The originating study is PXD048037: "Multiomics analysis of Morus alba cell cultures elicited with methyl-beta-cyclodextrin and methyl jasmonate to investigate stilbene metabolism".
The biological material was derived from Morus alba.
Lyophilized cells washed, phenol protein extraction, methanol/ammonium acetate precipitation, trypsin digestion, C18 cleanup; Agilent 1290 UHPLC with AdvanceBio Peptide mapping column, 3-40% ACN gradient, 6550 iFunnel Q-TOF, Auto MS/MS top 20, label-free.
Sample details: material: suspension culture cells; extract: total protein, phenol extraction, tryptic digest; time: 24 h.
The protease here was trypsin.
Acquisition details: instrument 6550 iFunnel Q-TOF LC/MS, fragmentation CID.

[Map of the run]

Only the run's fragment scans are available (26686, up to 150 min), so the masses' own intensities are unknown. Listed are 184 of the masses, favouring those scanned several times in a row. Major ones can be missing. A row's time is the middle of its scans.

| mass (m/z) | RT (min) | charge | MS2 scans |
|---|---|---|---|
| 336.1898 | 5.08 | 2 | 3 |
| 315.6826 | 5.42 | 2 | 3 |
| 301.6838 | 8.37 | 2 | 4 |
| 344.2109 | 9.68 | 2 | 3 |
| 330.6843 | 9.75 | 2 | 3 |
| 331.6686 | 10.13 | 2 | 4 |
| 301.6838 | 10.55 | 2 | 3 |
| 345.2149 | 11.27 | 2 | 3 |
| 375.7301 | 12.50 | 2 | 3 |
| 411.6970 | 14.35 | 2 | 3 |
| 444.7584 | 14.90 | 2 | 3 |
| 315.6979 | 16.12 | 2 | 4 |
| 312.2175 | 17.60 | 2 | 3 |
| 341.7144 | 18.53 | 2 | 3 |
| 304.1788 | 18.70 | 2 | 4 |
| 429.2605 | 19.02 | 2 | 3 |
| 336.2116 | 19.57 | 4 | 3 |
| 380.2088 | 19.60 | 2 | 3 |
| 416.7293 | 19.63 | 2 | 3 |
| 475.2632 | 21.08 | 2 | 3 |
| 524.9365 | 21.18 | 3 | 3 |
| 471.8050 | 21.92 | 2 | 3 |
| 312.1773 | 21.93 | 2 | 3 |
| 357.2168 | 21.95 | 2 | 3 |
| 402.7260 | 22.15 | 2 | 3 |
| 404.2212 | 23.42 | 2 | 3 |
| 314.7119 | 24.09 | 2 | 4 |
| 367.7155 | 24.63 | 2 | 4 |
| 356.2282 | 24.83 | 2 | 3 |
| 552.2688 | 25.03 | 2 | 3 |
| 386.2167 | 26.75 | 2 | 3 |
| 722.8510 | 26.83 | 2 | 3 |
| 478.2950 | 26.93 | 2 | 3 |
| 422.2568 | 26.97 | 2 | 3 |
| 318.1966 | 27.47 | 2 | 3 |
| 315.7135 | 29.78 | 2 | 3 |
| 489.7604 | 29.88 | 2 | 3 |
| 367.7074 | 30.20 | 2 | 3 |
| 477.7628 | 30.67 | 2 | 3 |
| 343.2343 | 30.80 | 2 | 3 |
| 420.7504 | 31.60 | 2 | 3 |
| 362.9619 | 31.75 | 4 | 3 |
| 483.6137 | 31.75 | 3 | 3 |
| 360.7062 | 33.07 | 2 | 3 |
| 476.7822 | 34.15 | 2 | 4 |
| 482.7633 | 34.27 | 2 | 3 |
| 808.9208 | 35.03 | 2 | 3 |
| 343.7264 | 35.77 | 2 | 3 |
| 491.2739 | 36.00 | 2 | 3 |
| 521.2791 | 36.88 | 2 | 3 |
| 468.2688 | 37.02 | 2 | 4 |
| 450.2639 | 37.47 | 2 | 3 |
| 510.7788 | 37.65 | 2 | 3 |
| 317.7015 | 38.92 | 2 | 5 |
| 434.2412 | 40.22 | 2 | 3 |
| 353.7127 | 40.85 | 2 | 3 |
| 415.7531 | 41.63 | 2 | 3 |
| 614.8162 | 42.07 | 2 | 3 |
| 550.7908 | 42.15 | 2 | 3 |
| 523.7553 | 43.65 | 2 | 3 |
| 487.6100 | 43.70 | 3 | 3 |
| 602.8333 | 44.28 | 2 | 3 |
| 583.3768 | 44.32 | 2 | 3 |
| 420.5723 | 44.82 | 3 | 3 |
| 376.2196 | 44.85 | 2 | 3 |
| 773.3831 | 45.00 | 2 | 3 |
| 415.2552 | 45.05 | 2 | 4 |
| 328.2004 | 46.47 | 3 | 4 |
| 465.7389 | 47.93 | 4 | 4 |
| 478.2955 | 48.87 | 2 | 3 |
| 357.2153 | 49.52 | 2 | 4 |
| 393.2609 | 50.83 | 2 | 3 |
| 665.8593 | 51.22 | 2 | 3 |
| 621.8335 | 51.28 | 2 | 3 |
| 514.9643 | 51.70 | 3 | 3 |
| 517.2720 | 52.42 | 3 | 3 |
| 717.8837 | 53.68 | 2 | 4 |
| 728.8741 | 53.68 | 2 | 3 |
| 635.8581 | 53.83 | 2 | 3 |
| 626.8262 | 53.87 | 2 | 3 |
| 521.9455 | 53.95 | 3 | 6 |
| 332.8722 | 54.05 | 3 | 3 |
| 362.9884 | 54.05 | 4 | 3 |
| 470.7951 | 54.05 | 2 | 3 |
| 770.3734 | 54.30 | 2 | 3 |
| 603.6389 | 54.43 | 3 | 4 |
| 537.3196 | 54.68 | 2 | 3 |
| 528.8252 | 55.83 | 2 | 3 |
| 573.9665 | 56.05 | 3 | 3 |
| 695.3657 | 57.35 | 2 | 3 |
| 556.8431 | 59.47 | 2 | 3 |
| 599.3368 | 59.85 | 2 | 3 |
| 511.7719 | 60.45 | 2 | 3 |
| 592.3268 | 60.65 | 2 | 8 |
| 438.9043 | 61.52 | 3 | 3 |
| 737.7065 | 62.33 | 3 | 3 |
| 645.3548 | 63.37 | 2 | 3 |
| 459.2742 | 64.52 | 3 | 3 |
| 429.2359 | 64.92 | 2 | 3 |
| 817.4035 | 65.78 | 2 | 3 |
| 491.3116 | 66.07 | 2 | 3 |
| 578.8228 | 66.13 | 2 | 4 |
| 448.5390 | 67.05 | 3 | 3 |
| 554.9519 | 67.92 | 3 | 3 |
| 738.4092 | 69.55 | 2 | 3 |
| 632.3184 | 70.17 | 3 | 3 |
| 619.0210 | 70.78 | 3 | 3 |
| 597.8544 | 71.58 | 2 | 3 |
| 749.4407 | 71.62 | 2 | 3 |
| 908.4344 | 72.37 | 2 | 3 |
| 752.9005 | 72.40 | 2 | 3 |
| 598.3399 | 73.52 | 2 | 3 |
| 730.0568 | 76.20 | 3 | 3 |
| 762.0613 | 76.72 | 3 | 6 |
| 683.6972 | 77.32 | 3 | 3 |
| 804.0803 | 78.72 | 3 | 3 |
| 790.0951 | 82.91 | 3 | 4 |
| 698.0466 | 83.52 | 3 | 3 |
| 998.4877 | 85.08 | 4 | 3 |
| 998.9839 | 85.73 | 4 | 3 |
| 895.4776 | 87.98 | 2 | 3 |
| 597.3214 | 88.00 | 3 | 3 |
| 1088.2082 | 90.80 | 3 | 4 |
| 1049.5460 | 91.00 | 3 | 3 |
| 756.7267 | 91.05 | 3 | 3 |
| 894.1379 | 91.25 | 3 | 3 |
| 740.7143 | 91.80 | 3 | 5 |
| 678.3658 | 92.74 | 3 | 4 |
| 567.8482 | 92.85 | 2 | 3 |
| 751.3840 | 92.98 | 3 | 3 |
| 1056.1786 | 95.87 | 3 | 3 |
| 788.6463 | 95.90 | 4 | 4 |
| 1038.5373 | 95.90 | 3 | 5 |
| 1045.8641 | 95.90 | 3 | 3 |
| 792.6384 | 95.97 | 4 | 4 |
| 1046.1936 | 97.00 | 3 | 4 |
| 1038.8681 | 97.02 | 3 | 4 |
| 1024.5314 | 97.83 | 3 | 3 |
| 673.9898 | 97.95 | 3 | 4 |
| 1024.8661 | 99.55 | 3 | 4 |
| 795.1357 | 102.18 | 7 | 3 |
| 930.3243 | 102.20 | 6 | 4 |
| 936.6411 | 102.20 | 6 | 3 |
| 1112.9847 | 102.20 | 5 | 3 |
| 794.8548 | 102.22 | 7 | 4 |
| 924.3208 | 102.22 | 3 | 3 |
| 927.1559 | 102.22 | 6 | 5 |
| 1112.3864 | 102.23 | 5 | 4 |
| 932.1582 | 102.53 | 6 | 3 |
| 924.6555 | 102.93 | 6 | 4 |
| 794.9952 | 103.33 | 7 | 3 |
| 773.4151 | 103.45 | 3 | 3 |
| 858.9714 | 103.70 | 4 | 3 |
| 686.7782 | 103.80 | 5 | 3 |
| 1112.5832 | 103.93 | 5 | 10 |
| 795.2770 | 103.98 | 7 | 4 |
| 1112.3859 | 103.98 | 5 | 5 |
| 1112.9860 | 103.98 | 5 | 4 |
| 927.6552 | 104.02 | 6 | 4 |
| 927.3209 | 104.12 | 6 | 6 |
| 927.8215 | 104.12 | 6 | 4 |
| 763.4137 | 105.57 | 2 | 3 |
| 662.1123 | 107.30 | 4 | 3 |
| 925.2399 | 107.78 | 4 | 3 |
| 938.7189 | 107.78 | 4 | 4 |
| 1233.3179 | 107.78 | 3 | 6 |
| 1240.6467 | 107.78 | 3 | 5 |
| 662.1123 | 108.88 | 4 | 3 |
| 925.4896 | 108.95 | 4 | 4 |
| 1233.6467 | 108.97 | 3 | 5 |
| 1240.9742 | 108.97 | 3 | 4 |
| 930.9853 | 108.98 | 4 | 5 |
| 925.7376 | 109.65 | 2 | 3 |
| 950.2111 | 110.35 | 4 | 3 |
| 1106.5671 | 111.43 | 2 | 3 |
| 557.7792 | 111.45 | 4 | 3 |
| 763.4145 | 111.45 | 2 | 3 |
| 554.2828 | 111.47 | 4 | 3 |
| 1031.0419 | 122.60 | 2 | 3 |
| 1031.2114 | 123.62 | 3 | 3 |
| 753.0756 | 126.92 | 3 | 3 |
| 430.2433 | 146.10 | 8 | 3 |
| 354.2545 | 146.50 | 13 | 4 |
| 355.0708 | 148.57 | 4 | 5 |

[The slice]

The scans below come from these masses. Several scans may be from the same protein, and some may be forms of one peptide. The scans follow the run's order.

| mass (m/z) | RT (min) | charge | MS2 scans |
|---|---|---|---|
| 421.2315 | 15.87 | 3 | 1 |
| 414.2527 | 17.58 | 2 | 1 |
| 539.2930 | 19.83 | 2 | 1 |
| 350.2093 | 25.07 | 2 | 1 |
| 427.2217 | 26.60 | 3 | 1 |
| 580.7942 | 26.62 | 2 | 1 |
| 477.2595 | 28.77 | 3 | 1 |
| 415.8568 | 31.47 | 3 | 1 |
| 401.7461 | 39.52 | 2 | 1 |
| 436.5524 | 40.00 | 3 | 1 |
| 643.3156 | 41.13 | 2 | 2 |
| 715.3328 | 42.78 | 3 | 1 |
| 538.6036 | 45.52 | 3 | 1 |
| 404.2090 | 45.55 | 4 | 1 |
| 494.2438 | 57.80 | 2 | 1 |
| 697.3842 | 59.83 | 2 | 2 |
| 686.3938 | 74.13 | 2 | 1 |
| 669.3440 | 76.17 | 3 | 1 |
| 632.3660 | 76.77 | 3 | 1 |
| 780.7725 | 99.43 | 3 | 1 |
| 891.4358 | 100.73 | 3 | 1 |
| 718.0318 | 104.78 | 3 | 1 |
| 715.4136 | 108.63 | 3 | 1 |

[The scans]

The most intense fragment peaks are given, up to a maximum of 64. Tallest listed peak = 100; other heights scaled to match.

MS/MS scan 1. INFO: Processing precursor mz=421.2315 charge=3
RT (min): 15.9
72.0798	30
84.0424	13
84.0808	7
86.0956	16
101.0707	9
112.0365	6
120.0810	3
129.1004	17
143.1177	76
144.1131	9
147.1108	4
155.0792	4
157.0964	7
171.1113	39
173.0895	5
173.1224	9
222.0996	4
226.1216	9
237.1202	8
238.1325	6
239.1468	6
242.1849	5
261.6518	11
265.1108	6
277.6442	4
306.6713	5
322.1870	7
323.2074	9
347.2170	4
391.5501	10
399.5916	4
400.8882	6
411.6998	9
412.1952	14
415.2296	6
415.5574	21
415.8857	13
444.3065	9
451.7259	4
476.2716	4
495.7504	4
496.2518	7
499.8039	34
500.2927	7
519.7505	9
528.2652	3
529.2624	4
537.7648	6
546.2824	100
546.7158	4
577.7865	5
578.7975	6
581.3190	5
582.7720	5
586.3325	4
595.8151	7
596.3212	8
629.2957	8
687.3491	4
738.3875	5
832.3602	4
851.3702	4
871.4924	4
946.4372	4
Assignment: AVTAKDEAELSK
Estimated confidence: likely
Source protein: Glucosidase 2 subunit beta (L484_005066, W9RVQ3, Morus notabilis), if the peptide is right
Fragment matches:
y1	147.11
y4	476.27
y9++	495.75
y10++	546.28
y11++	595.82
b2	171.11
y1-H2O	129.10
y8-NH3++	451.73
y10-NH3++	537.76
a2	143.12
p-H2O+++	415.23
p-NH3+++	415.56
internal TA-H2O	155.08
internal TA	173.09
V immonium	72.08
E-H2O immonium	84.04
K-NH3 immonium	84.08
L/I immonium	86.10
y11++ isotope	596.32

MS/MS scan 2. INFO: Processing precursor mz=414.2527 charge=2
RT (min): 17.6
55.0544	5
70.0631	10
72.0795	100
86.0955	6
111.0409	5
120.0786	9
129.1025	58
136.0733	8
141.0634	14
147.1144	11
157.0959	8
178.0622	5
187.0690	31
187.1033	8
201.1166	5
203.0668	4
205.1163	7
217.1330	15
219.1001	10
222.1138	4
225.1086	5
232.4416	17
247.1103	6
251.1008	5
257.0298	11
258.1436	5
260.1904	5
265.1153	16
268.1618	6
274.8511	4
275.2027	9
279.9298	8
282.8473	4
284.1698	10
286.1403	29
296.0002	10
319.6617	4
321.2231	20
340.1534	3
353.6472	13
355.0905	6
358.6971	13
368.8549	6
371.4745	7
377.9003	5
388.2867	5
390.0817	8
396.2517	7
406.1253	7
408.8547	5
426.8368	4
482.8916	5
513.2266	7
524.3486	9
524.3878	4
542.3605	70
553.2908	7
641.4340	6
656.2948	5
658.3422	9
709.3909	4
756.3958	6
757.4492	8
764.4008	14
Assignment: ADVPGLKK
Estimated confidence: probable
Source protein: Uncharacterized protein (L484_000338, W9T1P1, Morus notabilis)
Fragment matches:
y1	147.11
y2	275.20
y3	388.29
y5	542.36
y6	641.43
y6++	321.22
b2	187.07
b3	286.14
b6	553.29
y1-H2O	129.10
a3	258.14
internal PGL	268.16
P immonium	70.06
V immonium	72.08
L/I immonium	86.10

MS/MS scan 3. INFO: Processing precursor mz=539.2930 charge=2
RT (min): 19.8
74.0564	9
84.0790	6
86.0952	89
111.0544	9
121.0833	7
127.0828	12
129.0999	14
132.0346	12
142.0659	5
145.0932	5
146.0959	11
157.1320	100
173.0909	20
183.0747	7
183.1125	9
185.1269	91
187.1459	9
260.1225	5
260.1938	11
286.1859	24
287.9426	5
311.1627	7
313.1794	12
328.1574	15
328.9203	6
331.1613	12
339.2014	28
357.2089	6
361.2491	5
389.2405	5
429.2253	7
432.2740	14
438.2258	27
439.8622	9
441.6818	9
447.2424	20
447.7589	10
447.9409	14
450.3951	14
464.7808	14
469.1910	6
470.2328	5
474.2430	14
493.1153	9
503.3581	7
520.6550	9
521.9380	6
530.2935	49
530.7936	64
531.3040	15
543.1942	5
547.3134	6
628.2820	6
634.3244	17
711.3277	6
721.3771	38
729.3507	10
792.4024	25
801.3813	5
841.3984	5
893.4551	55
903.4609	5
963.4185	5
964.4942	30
Assignment: LATASSDATIK
Estimated confidence: confident
Source protein: Protein SEC13-like protein (L484_011593, W9RKQ3, Morus notabilis)
Fragment matches:
y2	260.19
y3	361.25
y4	432.27
y5	547.31
y6	634.32
y7	721.38
y8	792.40
y9	893.46
y10	964.49
b2	185.13
b4	357.21
y1-H2O	129.10
y9-H2O++	438.23
y10-NH3++	474.24
b4-H2O	339.20
b7-H2O	628.28
a2	157.13
p-H2O++	530.29
internal AT	173.09
internal TAS	260.12
internal ATAS	331.16
K-NH3 immonium	84.08
L/I immonium	86.10
p-H2O++ isotope	530.79

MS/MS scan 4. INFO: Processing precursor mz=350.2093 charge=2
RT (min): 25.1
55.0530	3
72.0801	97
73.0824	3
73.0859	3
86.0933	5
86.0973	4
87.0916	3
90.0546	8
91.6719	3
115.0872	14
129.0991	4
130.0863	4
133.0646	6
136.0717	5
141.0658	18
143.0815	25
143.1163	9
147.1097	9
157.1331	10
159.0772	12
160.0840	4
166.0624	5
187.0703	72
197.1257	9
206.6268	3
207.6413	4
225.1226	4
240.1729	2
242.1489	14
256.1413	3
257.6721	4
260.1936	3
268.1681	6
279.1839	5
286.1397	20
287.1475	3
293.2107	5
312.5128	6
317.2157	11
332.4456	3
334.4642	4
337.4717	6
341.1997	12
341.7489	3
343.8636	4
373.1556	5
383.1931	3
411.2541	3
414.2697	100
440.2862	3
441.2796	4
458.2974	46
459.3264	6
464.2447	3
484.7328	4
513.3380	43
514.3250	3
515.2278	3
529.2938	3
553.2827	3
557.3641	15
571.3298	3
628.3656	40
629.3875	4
Against scan 2, the neutral mass is about 128.09 Da lighter. Shared peaks include that scan's b2 and b3. Moved by the same mass: that scan's y3 to 260.19 (y2 here), y5 to 414.27 (y4 here), y6 to 513.34 (y5 here).
Assignment: ADVPGLK
Estimated confidence: probable
Source protein: Uncharacterized protein (L484_000338, W9T1P1, Morus notabilis)
Fragment matches:
y2	260.19
y3	317.22
y4	414.27
y4++	207.64
y5	513.34
y6	628.37
b2	187.07
b3	286.14
b4	383.19
y1-NH3	130.09
a2	159.08
p-H2O++	341.20
internal VP	197.13
V immonium	72.08
L/I immonium	86.10
V immonium isotope	73.08

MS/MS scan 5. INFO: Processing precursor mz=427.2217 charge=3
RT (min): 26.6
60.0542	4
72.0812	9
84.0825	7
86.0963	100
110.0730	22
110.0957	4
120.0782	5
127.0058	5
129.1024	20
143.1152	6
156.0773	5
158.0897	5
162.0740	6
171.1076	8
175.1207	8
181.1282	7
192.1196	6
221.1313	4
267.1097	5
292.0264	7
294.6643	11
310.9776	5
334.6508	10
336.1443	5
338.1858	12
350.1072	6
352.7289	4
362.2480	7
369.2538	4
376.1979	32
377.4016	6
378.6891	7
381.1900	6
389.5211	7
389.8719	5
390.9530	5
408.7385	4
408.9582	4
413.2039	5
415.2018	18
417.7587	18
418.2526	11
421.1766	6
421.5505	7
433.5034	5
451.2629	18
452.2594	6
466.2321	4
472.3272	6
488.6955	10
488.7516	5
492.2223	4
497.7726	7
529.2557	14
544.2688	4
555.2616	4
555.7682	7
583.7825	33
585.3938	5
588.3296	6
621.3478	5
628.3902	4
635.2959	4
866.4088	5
Assignment: LGDKDYHLYR
Estimated confidence: confident
Source protein: Protein groES (L484_013551, W9R2W1, Morus notabilis)
Fragment matches:
y1	175.12
y2	338.19
y3	451.26
y4	588.33
y4++	294.66
y5++	376.20
y6	866.41
y8++	555.26
y9++	583.78
y9+++	389.52
b5	529.26
b7++	415.20
y1-NH3	158.09
y7-H2O++	488.75
b9-H2O++	544.27
a2	143.12
p-NH3+++	421.55
L/I immonium	86.10
H immonium	110.07

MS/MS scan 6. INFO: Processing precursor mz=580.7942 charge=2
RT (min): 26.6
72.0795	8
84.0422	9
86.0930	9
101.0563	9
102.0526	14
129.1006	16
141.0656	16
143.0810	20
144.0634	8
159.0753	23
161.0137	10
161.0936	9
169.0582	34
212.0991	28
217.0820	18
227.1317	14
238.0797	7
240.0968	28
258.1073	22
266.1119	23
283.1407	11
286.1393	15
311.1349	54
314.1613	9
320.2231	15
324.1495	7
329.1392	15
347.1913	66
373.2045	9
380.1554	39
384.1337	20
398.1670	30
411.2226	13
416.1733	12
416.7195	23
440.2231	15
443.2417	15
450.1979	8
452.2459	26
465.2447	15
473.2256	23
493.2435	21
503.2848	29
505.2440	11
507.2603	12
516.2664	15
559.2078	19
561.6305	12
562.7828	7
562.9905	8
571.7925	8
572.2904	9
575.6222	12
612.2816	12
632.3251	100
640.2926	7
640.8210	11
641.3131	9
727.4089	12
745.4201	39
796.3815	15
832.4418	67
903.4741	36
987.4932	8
Assignment: EGAASIEGVEAK
Estimated confidence: confident
Source protein: NAD(P)H dehydrogenase (quinone) (L484_002936, W9SHP8, Morus notabilis)
Fragment matches:
y3	347.19
y5	503.28
y6	632.33
y7	745.42
y7++	373.20
y8	832.44
y8++	416.72
y9	903.47
y9++	452.25
y11++	516.27
b3	258.11
b4	329.14
b5	416.17
y1-H2O	129.10
y7-H2O	727.41
y9-H2O++	443.24
y11-H2O++	507.26
b2-H2O	169.06
b3-H2O	240.10
b4-H2O	311.13
b5-H2O	398.17
b7-H2O	640.29
b9-H2O	796.38
a2	159.08
p-H2O++	571.79
p-NH3++	572.29
internal AA	143.08
internal EGV	286.14
V immonium	72.08

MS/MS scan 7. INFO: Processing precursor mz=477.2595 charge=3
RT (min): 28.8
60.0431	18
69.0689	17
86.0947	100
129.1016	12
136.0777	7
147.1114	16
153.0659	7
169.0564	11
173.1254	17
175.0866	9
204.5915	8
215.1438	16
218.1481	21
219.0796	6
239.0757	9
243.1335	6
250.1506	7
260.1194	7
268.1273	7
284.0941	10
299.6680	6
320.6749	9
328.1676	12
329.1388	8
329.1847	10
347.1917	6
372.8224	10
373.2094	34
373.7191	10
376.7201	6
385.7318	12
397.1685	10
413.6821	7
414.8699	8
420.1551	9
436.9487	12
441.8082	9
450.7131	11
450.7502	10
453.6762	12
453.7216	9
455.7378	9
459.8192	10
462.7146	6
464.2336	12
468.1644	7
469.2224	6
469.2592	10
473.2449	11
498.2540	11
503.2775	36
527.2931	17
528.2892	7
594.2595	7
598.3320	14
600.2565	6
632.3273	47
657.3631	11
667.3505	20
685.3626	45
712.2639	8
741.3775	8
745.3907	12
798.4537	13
Against scan 6, this peptide measures about 269.18 Da heavier. Recurring here: that scan's y3, y5, y6 and y7++. Shifted by that mass: that scan's b3 to 527.29 (b5 here), b4 to 598.33 (b6 here), b5 to 685.36 (b7 here).
Assignment: IREGAASIEGVEAK
Estimated confidence: confident
Source protein: NAD(P)H dehydrogenase (quinone) (L484_002936, W9SHP8, Morus notabilis)
Fragment matches:
y1	147.11
y2	218.15
y3	347.19
y5	503.28
y6	632.33
y7++	373.21
b5	527.29
b6	598.33
b6++	299.67
b7	685.36
b8	798.45
y1-H2O	129.10
y3-H2O	329.18
b7-H2O	667.35
b9-NH3++	455.74
a7	657.36
internal IE	243.13
S immonium	60.04
L/I immonium	86.09

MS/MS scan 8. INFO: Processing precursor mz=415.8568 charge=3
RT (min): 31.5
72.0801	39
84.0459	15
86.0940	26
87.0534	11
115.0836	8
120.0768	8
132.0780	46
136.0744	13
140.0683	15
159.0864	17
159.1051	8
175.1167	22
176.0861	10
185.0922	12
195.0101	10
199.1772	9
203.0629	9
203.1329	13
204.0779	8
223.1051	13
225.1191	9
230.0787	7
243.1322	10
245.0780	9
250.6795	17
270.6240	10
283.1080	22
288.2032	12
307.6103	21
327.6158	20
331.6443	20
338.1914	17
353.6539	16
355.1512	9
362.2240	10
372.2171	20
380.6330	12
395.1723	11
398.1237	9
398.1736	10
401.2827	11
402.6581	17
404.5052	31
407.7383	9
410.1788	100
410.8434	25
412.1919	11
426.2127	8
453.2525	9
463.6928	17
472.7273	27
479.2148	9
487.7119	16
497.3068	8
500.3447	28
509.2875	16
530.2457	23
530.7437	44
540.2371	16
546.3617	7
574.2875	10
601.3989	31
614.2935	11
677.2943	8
Assignment: WDKFEDSYR
Estimated confidence: probable
Source protein: Glucosidase 2 subunit beta (L484_005066, W9RVQ3, Morus notabilis)
Fragment matches:
y1	175.12
y4	540.24
y4++	270.62
y7++	472.73
y8++	530.25
b3-H2O	412.19
b6-NH3++	402.66
p-NH3+++	410.18
Y immonium	136.07

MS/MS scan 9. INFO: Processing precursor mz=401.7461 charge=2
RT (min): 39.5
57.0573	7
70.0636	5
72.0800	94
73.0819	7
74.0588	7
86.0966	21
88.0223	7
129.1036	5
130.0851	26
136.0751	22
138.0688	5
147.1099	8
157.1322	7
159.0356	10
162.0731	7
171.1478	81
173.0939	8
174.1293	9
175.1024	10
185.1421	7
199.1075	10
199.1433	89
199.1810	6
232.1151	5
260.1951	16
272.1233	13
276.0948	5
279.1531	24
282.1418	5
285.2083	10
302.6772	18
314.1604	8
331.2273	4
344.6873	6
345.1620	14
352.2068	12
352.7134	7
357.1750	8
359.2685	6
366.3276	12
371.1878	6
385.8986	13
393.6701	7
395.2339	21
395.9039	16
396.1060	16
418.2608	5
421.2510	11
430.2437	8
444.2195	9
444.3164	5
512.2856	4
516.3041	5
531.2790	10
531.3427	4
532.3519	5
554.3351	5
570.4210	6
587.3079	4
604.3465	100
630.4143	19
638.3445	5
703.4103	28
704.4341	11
Assignment: VVC[Carbamidomethyl]LAIK
Estimated confidence: probable
Source protein: 6-phosphogluconate dehydrogenase, decarboxylating (L484_026532, W9QZ41, Morus notabilis)
Fragment matches:
y1	147.11
y2	260.20
y3	331.23
y4	444.32
y5	604.35
y5++	302.68
y6	703.41
y6++	352.21
b2	199.14
y1-NH3	130.09
a2	171.15
V immonium	72.08
L/I immonium	86.10
V immonium isotope	73.08

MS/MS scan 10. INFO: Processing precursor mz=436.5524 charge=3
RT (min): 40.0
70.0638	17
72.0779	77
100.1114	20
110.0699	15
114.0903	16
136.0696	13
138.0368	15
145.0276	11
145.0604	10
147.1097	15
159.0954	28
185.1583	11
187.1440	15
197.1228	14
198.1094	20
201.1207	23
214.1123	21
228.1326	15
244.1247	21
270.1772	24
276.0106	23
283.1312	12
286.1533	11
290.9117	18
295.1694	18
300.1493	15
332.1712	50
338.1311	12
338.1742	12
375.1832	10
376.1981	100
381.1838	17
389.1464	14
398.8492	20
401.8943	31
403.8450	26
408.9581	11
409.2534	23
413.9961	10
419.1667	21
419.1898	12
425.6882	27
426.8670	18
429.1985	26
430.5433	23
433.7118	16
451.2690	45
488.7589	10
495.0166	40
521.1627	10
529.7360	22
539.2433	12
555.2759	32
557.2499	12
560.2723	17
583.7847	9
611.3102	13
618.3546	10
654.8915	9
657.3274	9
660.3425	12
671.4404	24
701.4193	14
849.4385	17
Against scan 5, the neutral mass is about 27.99 Da heavier. The peaks in common include scan 5's y3, y5++ and y9++. Shifted by that mass, divided by the ion's charge: scan 5's b5 to 557.25, b7++ to 429.20.
Assignment: [Formyl]-LGDKDYHLYR
Estimated confidence: probable
Source protein: Protein groES (L484_013551, W9R2W1, Morus notabilis)
Fragment matches:
y3	451.27
y5++	376.20
y6++	433.71
y8++	555.28
y9++	583.78
b5	557.25
b7++	429.20
y4-NH3++	286.15
y7-H2O++	488.76
b5-H2O	539.24
a1	114.09
p-H2O+++	430.54
H immonium	110.07

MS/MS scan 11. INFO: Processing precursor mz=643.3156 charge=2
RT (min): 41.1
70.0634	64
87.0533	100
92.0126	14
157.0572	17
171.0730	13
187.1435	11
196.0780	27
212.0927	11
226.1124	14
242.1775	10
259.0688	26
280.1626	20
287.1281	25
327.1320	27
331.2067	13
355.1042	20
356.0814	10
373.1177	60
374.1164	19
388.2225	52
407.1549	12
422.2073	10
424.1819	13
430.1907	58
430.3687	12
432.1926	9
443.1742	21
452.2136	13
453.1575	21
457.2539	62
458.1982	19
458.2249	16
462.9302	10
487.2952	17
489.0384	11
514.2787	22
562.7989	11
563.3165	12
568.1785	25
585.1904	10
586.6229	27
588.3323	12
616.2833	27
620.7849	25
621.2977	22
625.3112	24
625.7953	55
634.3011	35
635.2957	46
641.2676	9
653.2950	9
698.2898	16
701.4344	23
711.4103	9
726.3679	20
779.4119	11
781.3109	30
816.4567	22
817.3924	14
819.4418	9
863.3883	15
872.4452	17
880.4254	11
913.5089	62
Assignment: no peptide assigned

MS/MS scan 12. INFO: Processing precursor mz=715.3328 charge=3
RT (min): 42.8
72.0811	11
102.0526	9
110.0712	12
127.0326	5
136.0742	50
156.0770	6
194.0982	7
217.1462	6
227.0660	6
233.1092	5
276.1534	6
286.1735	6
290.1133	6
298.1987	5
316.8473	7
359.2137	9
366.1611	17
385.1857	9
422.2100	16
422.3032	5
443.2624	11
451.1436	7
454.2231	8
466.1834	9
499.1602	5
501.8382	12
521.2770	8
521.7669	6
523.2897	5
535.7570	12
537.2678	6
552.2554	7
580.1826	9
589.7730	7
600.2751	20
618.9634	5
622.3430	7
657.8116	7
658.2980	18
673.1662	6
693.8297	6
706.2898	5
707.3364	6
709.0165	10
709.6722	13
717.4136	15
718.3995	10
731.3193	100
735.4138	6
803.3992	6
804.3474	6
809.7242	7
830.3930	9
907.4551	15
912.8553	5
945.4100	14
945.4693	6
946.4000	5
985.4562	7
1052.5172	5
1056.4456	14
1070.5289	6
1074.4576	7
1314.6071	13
Assignment: NAHVVTIDGYEDVPENDEK
Estimated confidence: confident
Source protein: Cysteine proteinase RD21a (L484_027445, W9RY43, Morus notabilis)
Fragment matches:
y2	276.15
y6	731.32
y6++	366.16
y7	830.39
y8	945.41
y9	1074.46
b4	422.21
b5	521.28
b6	622.34
b7	735.41
b9	907.46
b10	1070.53
b10++	535.76
b12	1314.61
b12++	657.81
b13++	707.34
y9-H2O	1056.45
b7-H2O	717.41
b7-NH3	718.40
b10-H2O	1052.52
V immonium	72.08
H immonium	110.07
Y immonium	136.07

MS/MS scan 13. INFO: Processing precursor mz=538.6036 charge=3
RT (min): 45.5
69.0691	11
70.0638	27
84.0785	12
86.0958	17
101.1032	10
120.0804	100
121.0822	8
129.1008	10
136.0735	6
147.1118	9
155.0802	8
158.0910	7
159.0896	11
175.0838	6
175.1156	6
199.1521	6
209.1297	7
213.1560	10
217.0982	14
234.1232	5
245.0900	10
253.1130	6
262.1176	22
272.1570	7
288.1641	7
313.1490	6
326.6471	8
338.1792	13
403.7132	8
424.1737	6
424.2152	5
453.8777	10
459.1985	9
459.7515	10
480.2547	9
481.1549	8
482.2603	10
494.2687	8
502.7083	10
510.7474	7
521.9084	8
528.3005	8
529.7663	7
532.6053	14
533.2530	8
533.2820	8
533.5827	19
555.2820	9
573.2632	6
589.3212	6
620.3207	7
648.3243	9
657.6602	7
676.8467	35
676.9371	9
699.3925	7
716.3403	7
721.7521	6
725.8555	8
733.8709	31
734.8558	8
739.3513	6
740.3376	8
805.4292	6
Assignment: FNGGGHINHSIFWK
Estimated confidence: likely
Also possible: FNGGGHLNHSIFWK, unlikely
The sequence fits with Ile and with Leu.
Source protein: Superoxide dismutase (L484_011225, W9RUJ9, Morus notabilis)
Fragment matches for the leading candidate:
y1	147.11
y3	480.25
y11++	648.32
y12++	676.85
y13++	733.87
b2	262.12
y1-H2O	129.10
b2-NH3	245.09
b9-NH3++	459.20
b10-NH3++	502.71
a2	234.12
p-H2O+++	532.61
internal HSI	338.18
L/I immonium	86.10
F immonium	120.08
W immonium	159.09
F immonium isotope	121.08

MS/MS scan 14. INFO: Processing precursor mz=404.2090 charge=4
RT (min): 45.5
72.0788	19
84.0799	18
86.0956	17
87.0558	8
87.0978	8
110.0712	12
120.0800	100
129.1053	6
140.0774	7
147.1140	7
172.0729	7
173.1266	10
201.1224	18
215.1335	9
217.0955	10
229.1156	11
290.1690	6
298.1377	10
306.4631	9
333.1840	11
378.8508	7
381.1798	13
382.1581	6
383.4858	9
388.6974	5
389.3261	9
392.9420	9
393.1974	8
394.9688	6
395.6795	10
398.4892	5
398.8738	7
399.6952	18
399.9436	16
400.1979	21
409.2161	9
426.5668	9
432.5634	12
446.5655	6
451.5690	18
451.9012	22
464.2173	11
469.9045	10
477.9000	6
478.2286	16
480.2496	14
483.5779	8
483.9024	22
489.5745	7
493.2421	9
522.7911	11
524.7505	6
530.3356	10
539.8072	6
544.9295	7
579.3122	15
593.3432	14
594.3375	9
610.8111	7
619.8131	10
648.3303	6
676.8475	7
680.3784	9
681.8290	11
Assignment: FNGGGHINHSIFWK
Estimated confidence: likely
Also possible: FNGGGHLNHSIFWK, unlikely
The sequence fits with Ile and with Leu.
Source protein: Superoxide dismutase (L484_011225, W9RUJ9, Morus notabilis)
Fragment matches for the leading candidate:
y1	147.11
y4	593.34
y5	680.38
y6++	409.22
y8++	522.79
y10++	619.81
y11++	648.33
y11+++	432.56
y12++	676.85
y12+++	451.57
y13+++	489.57
b11+++	378.85
y10-H2O++	610.81
p-H2O++++	399.70
p-NH3++++	399.94
internal GGG	172.07
K-NH3 immonium	84.08
L/I immonium	86.10
N immonium	87.06
H immonium	110.07
F immonium	120.08
p-NH3++++ isotope	400.20
y12+++ isotope	451.90

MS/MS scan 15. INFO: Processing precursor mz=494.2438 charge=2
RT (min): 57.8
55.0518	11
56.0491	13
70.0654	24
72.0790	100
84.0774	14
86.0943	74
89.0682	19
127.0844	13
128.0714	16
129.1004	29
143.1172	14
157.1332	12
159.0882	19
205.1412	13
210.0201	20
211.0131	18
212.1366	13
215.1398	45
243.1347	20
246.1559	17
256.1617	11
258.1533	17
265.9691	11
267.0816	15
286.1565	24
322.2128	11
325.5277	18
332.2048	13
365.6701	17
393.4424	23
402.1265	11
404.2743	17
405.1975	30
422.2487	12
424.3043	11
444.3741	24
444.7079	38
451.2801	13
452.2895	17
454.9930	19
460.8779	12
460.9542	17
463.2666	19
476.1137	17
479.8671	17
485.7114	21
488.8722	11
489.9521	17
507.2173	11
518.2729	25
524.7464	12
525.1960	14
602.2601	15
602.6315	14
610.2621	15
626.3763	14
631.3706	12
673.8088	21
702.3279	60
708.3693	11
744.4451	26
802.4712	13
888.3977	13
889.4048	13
Assignment: VWNMYFK
Estimated confidence: possible
Source protein: chorismate mutase (L484_020959, W9QTD0, Morus notabilis), if the peptide is right
Fragment matches:
y5	702.33
y6	888.40
y6++	444.71
b2	286.16
V immonium	72.08
y6 isotope	889.40

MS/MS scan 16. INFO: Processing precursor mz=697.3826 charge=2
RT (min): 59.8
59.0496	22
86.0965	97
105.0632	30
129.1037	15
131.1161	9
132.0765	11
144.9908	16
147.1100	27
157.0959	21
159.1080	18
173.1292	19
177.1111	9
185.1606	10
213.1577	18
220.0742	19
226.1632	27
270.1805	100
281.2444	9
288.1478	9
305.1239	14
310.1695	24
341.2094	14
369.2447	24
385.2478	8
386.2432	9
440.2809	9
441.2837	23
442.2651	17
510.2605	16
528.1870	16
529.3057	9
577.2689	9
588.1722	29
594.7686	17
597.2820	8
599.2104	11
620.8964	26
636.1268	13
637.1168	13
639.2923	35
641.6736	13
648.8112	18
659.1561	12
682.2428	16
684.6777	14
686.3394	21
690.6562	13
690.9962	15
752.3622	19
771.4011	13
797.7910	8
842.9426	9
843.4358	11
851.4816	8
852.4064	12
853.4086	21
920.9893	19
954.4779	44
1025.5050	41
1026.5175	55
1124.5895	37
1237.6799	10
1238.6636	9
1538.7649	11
Assignment: GVIVATTLEEAYK
Estimated confidence: confident
Source protein: phosphoribosylamine--glycine ligase (L484_002332, W9R8C0, Morus notabilis)
Fragment matches:
y1	147.11
y2	310.17
y4	510.26
y5	639.29
y6	752.36
y7	853.41
y8	954.48
y9	1025.51
y10	1124.59
y11	1237.68
b2	157.10
b3	270.18
b4	369.24
b5	440.28
a2	129.10
L/I immonium	86.10

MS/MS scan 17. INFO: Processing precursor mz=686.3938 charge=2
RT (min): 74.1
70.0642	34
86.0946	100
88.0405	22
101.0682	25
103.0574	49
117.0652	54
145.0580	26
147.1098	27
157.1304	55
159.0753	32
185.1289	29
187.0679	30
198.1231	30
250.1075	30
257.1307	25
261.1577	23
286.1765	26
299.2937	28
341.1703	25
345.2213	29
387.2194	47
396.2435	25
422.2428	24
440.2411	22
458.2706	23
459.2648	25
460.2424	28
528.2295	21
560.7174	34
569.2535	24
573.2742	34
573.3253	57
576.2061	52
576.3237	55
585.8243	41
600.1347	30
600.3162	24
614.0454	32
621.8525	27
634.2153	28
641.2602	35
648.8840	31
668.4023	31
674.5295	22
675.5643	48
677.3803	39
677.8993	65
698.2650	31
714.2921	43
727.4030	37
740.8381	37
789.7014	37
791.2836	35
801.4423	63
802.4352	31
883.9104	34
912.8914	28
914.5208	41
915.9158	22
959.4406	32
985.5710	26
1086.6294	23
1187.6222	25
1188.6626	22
Assignment: IATTALDIIDVAR
Estimated confidence: confident
Source protein: Bifunctional 3-dehydroquinate dehydratase/shikimate dehydrogenase (L484_006716, W9RA22, Morus notabilis)
Fragment matches:
y3	345.22
y4	460.24
y5	573.33
y7	801.44
y8	914.52
y9	985.57
y10	1086.63
b2	185.13
b3	286.18
b4	387.22
y6-H2O	668.40
y11-NH3++	585.82
b5-H2O	440.24
a2	157.13
p-H2O++	677.38
L/I immonium	86.09

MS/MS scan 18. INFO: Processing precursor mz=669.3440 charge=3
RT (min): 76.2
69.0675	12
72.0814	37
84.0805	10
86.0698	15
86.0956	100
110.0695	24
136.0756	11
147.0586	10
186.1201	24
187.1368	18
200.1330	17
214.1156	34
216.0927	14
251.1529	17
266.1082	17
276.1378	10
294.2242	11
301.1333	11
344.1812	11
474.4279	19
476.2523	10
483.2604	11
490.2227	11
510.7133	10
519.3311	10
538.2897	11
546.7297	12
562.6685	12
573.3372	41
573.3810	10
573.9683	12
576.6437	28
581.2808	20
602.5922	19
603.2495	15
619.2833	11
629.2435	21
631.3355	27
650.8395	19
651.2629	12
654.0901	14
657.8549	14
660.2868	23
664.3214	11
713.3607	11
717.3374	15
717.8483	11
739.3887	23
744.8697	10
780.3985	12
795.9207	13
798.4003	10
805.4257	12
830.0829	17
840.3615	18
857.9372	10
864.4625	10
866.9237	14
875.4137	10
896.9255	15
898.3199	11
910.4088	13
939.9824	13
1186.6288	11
Assignment: DYHLYREDDILGILRD
Estimated confidence: probable
Source protein: Protein groES (L484_013551, W9R2W1, Morus notabilis)
Fragment matches:
y5	573.34
y11++	657.85
y12++	739.39
y13++	795.92
y14++	864.46
y14+++	576.64
b11++	717.34
L/I immonium	86.10
H immonium	110.07
Y immonium	136.08

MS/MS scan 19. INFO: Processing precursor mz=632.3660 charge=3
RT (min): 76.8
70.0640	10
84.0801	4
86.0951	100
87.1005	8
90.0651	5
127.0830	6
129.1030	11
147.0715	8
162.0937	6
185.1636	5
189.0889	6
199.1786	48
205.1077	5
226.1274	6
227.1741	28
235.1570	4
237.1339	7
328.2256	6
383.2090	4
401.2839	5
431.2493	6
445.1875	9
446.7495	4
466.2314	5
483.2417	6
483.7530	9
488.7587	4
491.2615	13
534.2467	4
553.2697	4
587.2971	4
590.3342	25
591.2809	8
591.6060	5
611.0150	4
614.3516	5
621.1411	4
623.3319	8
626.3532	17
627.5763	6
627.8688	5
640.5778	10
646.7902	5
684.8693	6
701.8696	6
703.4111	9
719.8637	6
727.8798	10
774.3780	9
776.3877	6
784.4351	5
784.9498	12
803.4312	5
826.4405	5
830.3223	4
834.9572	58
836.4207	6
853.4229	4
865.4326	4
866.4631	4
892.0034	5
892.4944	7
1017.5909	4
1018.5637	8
Assignment: LLTISNHVSNILVMVNK
Estimated confidence: probable
Source protein: Pectinesterase (L484_011120, W9QFI6, Morus notabilis)
Fragment matches:
y4	491.26
y5	590.33
y6	703.41
y9	1017.59
y13++	727.88
y14++	784.44
y15++	834.96
b2	227.17
b3	328.23
y1-H2O	129.10
y15-NH3++	826.44
b8-NH3++	431.25
b16-NH3++	866.46
a2	199.18
p-H2O+++	626.35
internal HV	237.13
K-NH3 immonium	84.08
L/I immonium	86.10

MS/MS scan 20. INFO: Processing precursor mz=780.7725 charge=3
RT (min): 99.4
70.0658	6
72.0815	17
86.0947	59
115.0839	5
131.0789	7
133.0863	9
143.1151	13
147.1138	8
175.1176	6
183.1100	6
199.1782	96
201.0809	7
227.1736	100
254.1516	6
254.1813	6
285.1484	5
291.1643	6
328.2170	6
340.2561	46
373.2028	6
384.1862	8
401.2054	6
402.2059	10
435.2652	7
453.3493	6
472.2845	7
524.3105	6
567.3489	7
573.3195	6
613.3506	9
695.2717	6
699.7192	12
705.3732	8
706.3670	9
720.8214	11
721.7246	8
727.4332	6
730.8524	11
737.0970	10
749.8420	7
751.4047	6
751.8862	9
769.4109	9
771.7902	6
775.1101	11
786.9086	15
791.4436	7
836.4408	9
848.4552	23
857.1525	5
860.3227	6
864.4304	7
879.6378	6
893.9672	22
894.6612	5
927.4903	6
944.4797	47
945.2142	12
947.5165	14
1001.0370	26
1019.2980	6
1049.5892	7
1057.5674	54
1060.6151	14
Assignment: LILLTDVAGILEDREDAGSLVK
Estimated confidence: probable
Source protein: acetylglutamate kinase (L484_014915, W9QZE4, Morus notabilis)
Fragment matches:
y1	147.11
y14++	751.40
y15++	786.91
y16++	836.44
y17++	893.97
y18++	944.48
y19++	1001.04
y20++	1057.57
b2	227.17
b3	340.26
b4	453.35
y8-NH3++	401.21
a2	199.18
p-NH3+++	775.11
V immonium	72.08
L/I immonium	86.09

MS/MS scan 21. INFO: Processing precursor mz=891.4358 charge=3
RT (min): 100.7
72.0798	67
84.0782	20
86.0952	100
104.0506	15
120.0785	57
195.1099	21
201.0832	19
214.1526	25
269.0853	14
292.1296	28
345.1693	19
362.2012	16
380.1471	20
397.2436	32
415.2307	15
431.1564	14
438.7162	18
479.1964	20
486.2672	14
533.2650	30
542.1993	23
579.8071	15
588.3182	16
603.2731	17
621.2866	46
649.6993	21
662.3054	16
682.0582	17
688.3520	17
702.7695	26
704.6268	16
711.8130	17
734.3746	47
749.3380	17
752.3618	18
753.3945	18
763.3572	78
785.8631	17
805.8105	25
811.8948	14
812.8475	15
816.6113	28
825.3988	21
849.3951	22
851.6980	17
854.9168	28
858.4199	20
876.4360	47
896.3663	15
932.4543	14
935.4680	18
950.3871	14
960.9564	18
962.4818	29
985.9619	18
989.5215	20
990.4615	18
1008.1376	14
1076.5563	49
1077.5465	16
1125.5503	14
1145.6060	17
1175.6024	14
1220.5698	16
Assignment: TDYQLIDISEDGFVSLLTENGNTK
Estimated confidence: confident
Source protein: Eukaryotic translation initiation factor 5A (L484_015229, W9S2P4, Morus notabilis)
Fragment matches:
y3	362.20
y5	533.27
y6	662.31
y7	763.36
y8	876.44
y8++	438.72
y9	989.52
y10	1076.56
y11++	588.32
b3	380.15
b5	621.29
b6	734.37
b7	849.40
b8	962.48
y8-H2O	858.42
y9-H2O++	486.27
y11-NH3++	579.81
y18-H2O++	960.96
b5-H2O	603.27
internal YQ	292.13
V immonium	72.08
L/I immonium	86.10
F immonium	120.08

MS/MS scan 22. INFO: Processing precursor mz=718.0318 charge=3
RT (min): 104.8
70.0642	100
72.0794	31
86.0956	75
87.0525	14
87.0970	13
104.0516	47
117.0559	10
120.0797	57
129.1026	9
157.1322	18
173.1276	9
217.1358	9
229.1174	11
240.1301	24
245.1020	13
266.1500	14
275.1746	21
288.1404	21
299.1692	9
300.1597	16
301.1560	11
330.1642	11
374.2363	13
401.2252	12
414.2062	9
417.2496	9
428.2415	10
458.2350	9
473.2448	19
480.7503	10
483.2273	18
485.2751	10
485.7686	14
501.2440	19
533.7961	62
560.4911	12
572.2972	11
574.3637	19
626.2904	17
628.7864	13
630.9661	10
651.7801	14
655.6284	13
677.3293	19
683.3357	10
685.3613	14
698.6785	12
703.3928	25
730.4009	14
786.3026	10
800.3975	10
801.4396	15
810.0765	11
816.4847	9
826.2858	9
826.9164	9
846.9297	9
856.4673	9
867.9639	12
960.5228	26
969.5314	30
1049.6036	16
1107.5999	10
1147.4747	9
Assignment: GSLGWAIDMNFGSLESLVQK
Estimated confidence: confident
Source protein: Superoxide dismutase (L484_011225, W9RUJ9, Morus notabilis)
Fragment matches:
y2	275.17
y3	374.24
y5	574.36
y6	703.39
y7	816.48
y9	960.52
y10	1107.60
b5	501.24
b7	685.36
b8	800.40
y1-H2O	129.10
b3-H2O	240.13
b5-H2O	483.23
internal SLE	330.16
V immonium	72.08
L/I immonium	86.10
M immonium	104.05
F immonium	120.08

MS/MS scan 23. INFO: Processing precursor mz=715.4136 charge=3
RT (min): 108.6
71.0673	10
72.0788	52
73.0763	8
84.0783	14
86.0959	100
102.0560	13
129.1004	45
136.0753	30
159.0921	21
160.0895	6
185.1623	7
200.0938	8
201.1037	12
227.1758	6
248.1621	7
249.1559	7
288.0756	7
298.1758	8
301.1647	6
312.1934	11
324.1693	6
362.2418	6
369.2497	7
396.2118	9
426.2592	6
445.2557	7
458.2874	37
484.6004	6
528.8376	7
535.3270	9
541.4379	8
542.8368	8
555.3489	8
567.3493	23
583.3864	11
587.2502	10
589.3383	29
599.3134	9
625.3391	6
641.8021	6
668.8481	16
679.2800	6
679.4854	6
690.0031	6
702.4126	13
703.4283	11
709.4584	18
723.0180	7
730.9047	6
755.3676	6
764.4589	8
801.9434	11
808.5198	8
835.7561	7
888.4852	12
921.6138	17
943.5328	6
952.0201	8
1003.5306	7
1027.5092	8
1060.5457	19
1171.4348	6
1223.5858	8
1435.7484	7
Assignment: IKPSLVAVLYGDWIMPLTK
Estimated confidence: confident
Source protein: chorismate mutase (L484_020959, W9QTD0, Morus notabilis)
Fragment matches:
y2	248.16
y5	589.34
y6	702.41
y7	888.49
y8	1003.53
y9	1060.55
y11++	668.85
y12	1435.75
y17++	952.02
b7	709.46
b8	808.52
b9	921.61
b10++	542.84
y1-H2O	129.10
internal PSL	298.18
internal PLT	312.19
internal PSLVAV	567.35
V immonium	72.08
L/I immonium	86.10
Y immonium	136.08
W immonium	159.09

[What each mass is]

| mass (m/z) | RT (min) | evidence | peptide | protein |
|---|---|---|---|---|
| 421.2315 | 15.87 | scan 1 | AVTAKDEAELSK (uncertain) | Glucosidase 2 subunit beta (W9RVQ3), if the peptide is right |
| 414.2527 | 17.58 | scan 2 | ADVPGLKK | Uncharacterized protein (W9T1P1) |
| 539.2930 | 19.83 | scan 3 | LATASSDATIK | Protein SEC13-like protein (W9RKQ3) |
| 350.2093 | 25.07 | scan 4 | ADVPGLK | Uncharacterized protein (W9T1P1) |
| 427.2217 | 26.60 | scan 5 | LGDKDYHLYR | Protein groES (W9R2W1) |
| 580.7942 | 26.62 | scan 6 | EGAASIEGVEAK | NAD(P)H dehydrogenase (quinone) (W9SHP8) |
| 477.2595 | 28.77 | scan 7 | IREGAASIEGVEAK | NAD(P)H dehydrogenase (quinone) (W9SHP8) |
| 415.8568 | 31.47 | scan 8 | WDKFEDSYR | Glucosidase 2 subunit beta (W9RVQ3) |
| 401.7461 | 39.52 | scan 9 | VVC[Carbamidomethyl]LAIK | 6-phosphogluconate dehydrogenase, decarboxylating (W9QZ41) |
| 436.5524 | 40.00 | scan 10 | [Formyl]-LGDKDYHLYR | Protein groES (W9R2W1) |
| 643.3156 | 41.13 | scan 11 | unassigned | - |
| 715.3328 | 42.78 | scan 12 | NAHVVTIDGYEDVPENDEK | Cysteine proteinase RD21a (W9RY43) |
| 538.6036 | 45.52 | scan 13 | FNGGGHINHSIFWK (I or L uncertain) | Superoxide dismutase (W9RUJ9) |
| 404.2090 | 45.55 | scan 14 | FNGGGHINHSIFWK (I or L uncertain) | Superoxide dismutase (W9RUJ9) |
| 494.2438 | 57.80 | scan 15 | VWNMYFK (uncertain) | chorismate mutase (W9QTD0), if the peptide is right |
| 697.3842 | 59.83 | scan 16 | GVIVATTLEEAYK | phosphoribosylamine--glycine ligase (W9R8C0) |
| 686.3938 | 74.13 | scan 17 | IATTALDIIDVAR | Bifunctional 3-dehydroquinate dehydratase/shikimate dehydrogenase (W9RA22) |
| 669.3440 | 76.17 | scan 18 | DYHLYREDDILGILRD | Protein groES (W9R2W1) |
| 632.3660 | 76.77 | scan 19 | LLTISNHVSNILVMVNK | Pectinesterase (W9QFI6) |
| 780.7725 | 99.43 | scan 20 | LILLTDVAGILEDREDAGSLVK | acetylglutamate kinase (W9QZE4) |
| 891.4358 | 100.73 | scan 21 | TDYQLIDISEDGFVSLLTENGNTK | Eukaryotic translation initiation factor 5A (W9S2P4) |
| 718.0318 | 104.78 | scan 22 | GSLGWAIDMNFGSLESLVQK | Superoxide dismutase (W9RUJ9) |
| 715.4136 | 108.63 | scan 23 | IKPSLVAVLYGDWIMPLTK | chorismate mutase (W9QTD0) |

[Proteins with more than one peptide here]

- Scans 2 and 4: 2 peptides of Uncharacterized protein (L484_000338, W9T1P1, Morus notabilis). These scans cover residues 66-73 of its 161 residues.
- Scans 5, 10 and 18: 2 peptides of Protein groES (L484_013551, W9R2W1, Morus notabilis). These scans cover residues 78-97 of its 97 residues.
- Scans 6 and 7: 2 peptides of NAD(P)H dehydrogenase (quinone) (L484_002936, W9SHP8, Morus notabilis). These scans cover residues 23-36 of its 203 residues.
- Scans 13, 14 and 22: 2 peptides of Superoxide dismutase (L484_011225, W9RUJ9, Morus notabilis). These scans cover residues 94-107 and 122-141 of its 232 residues.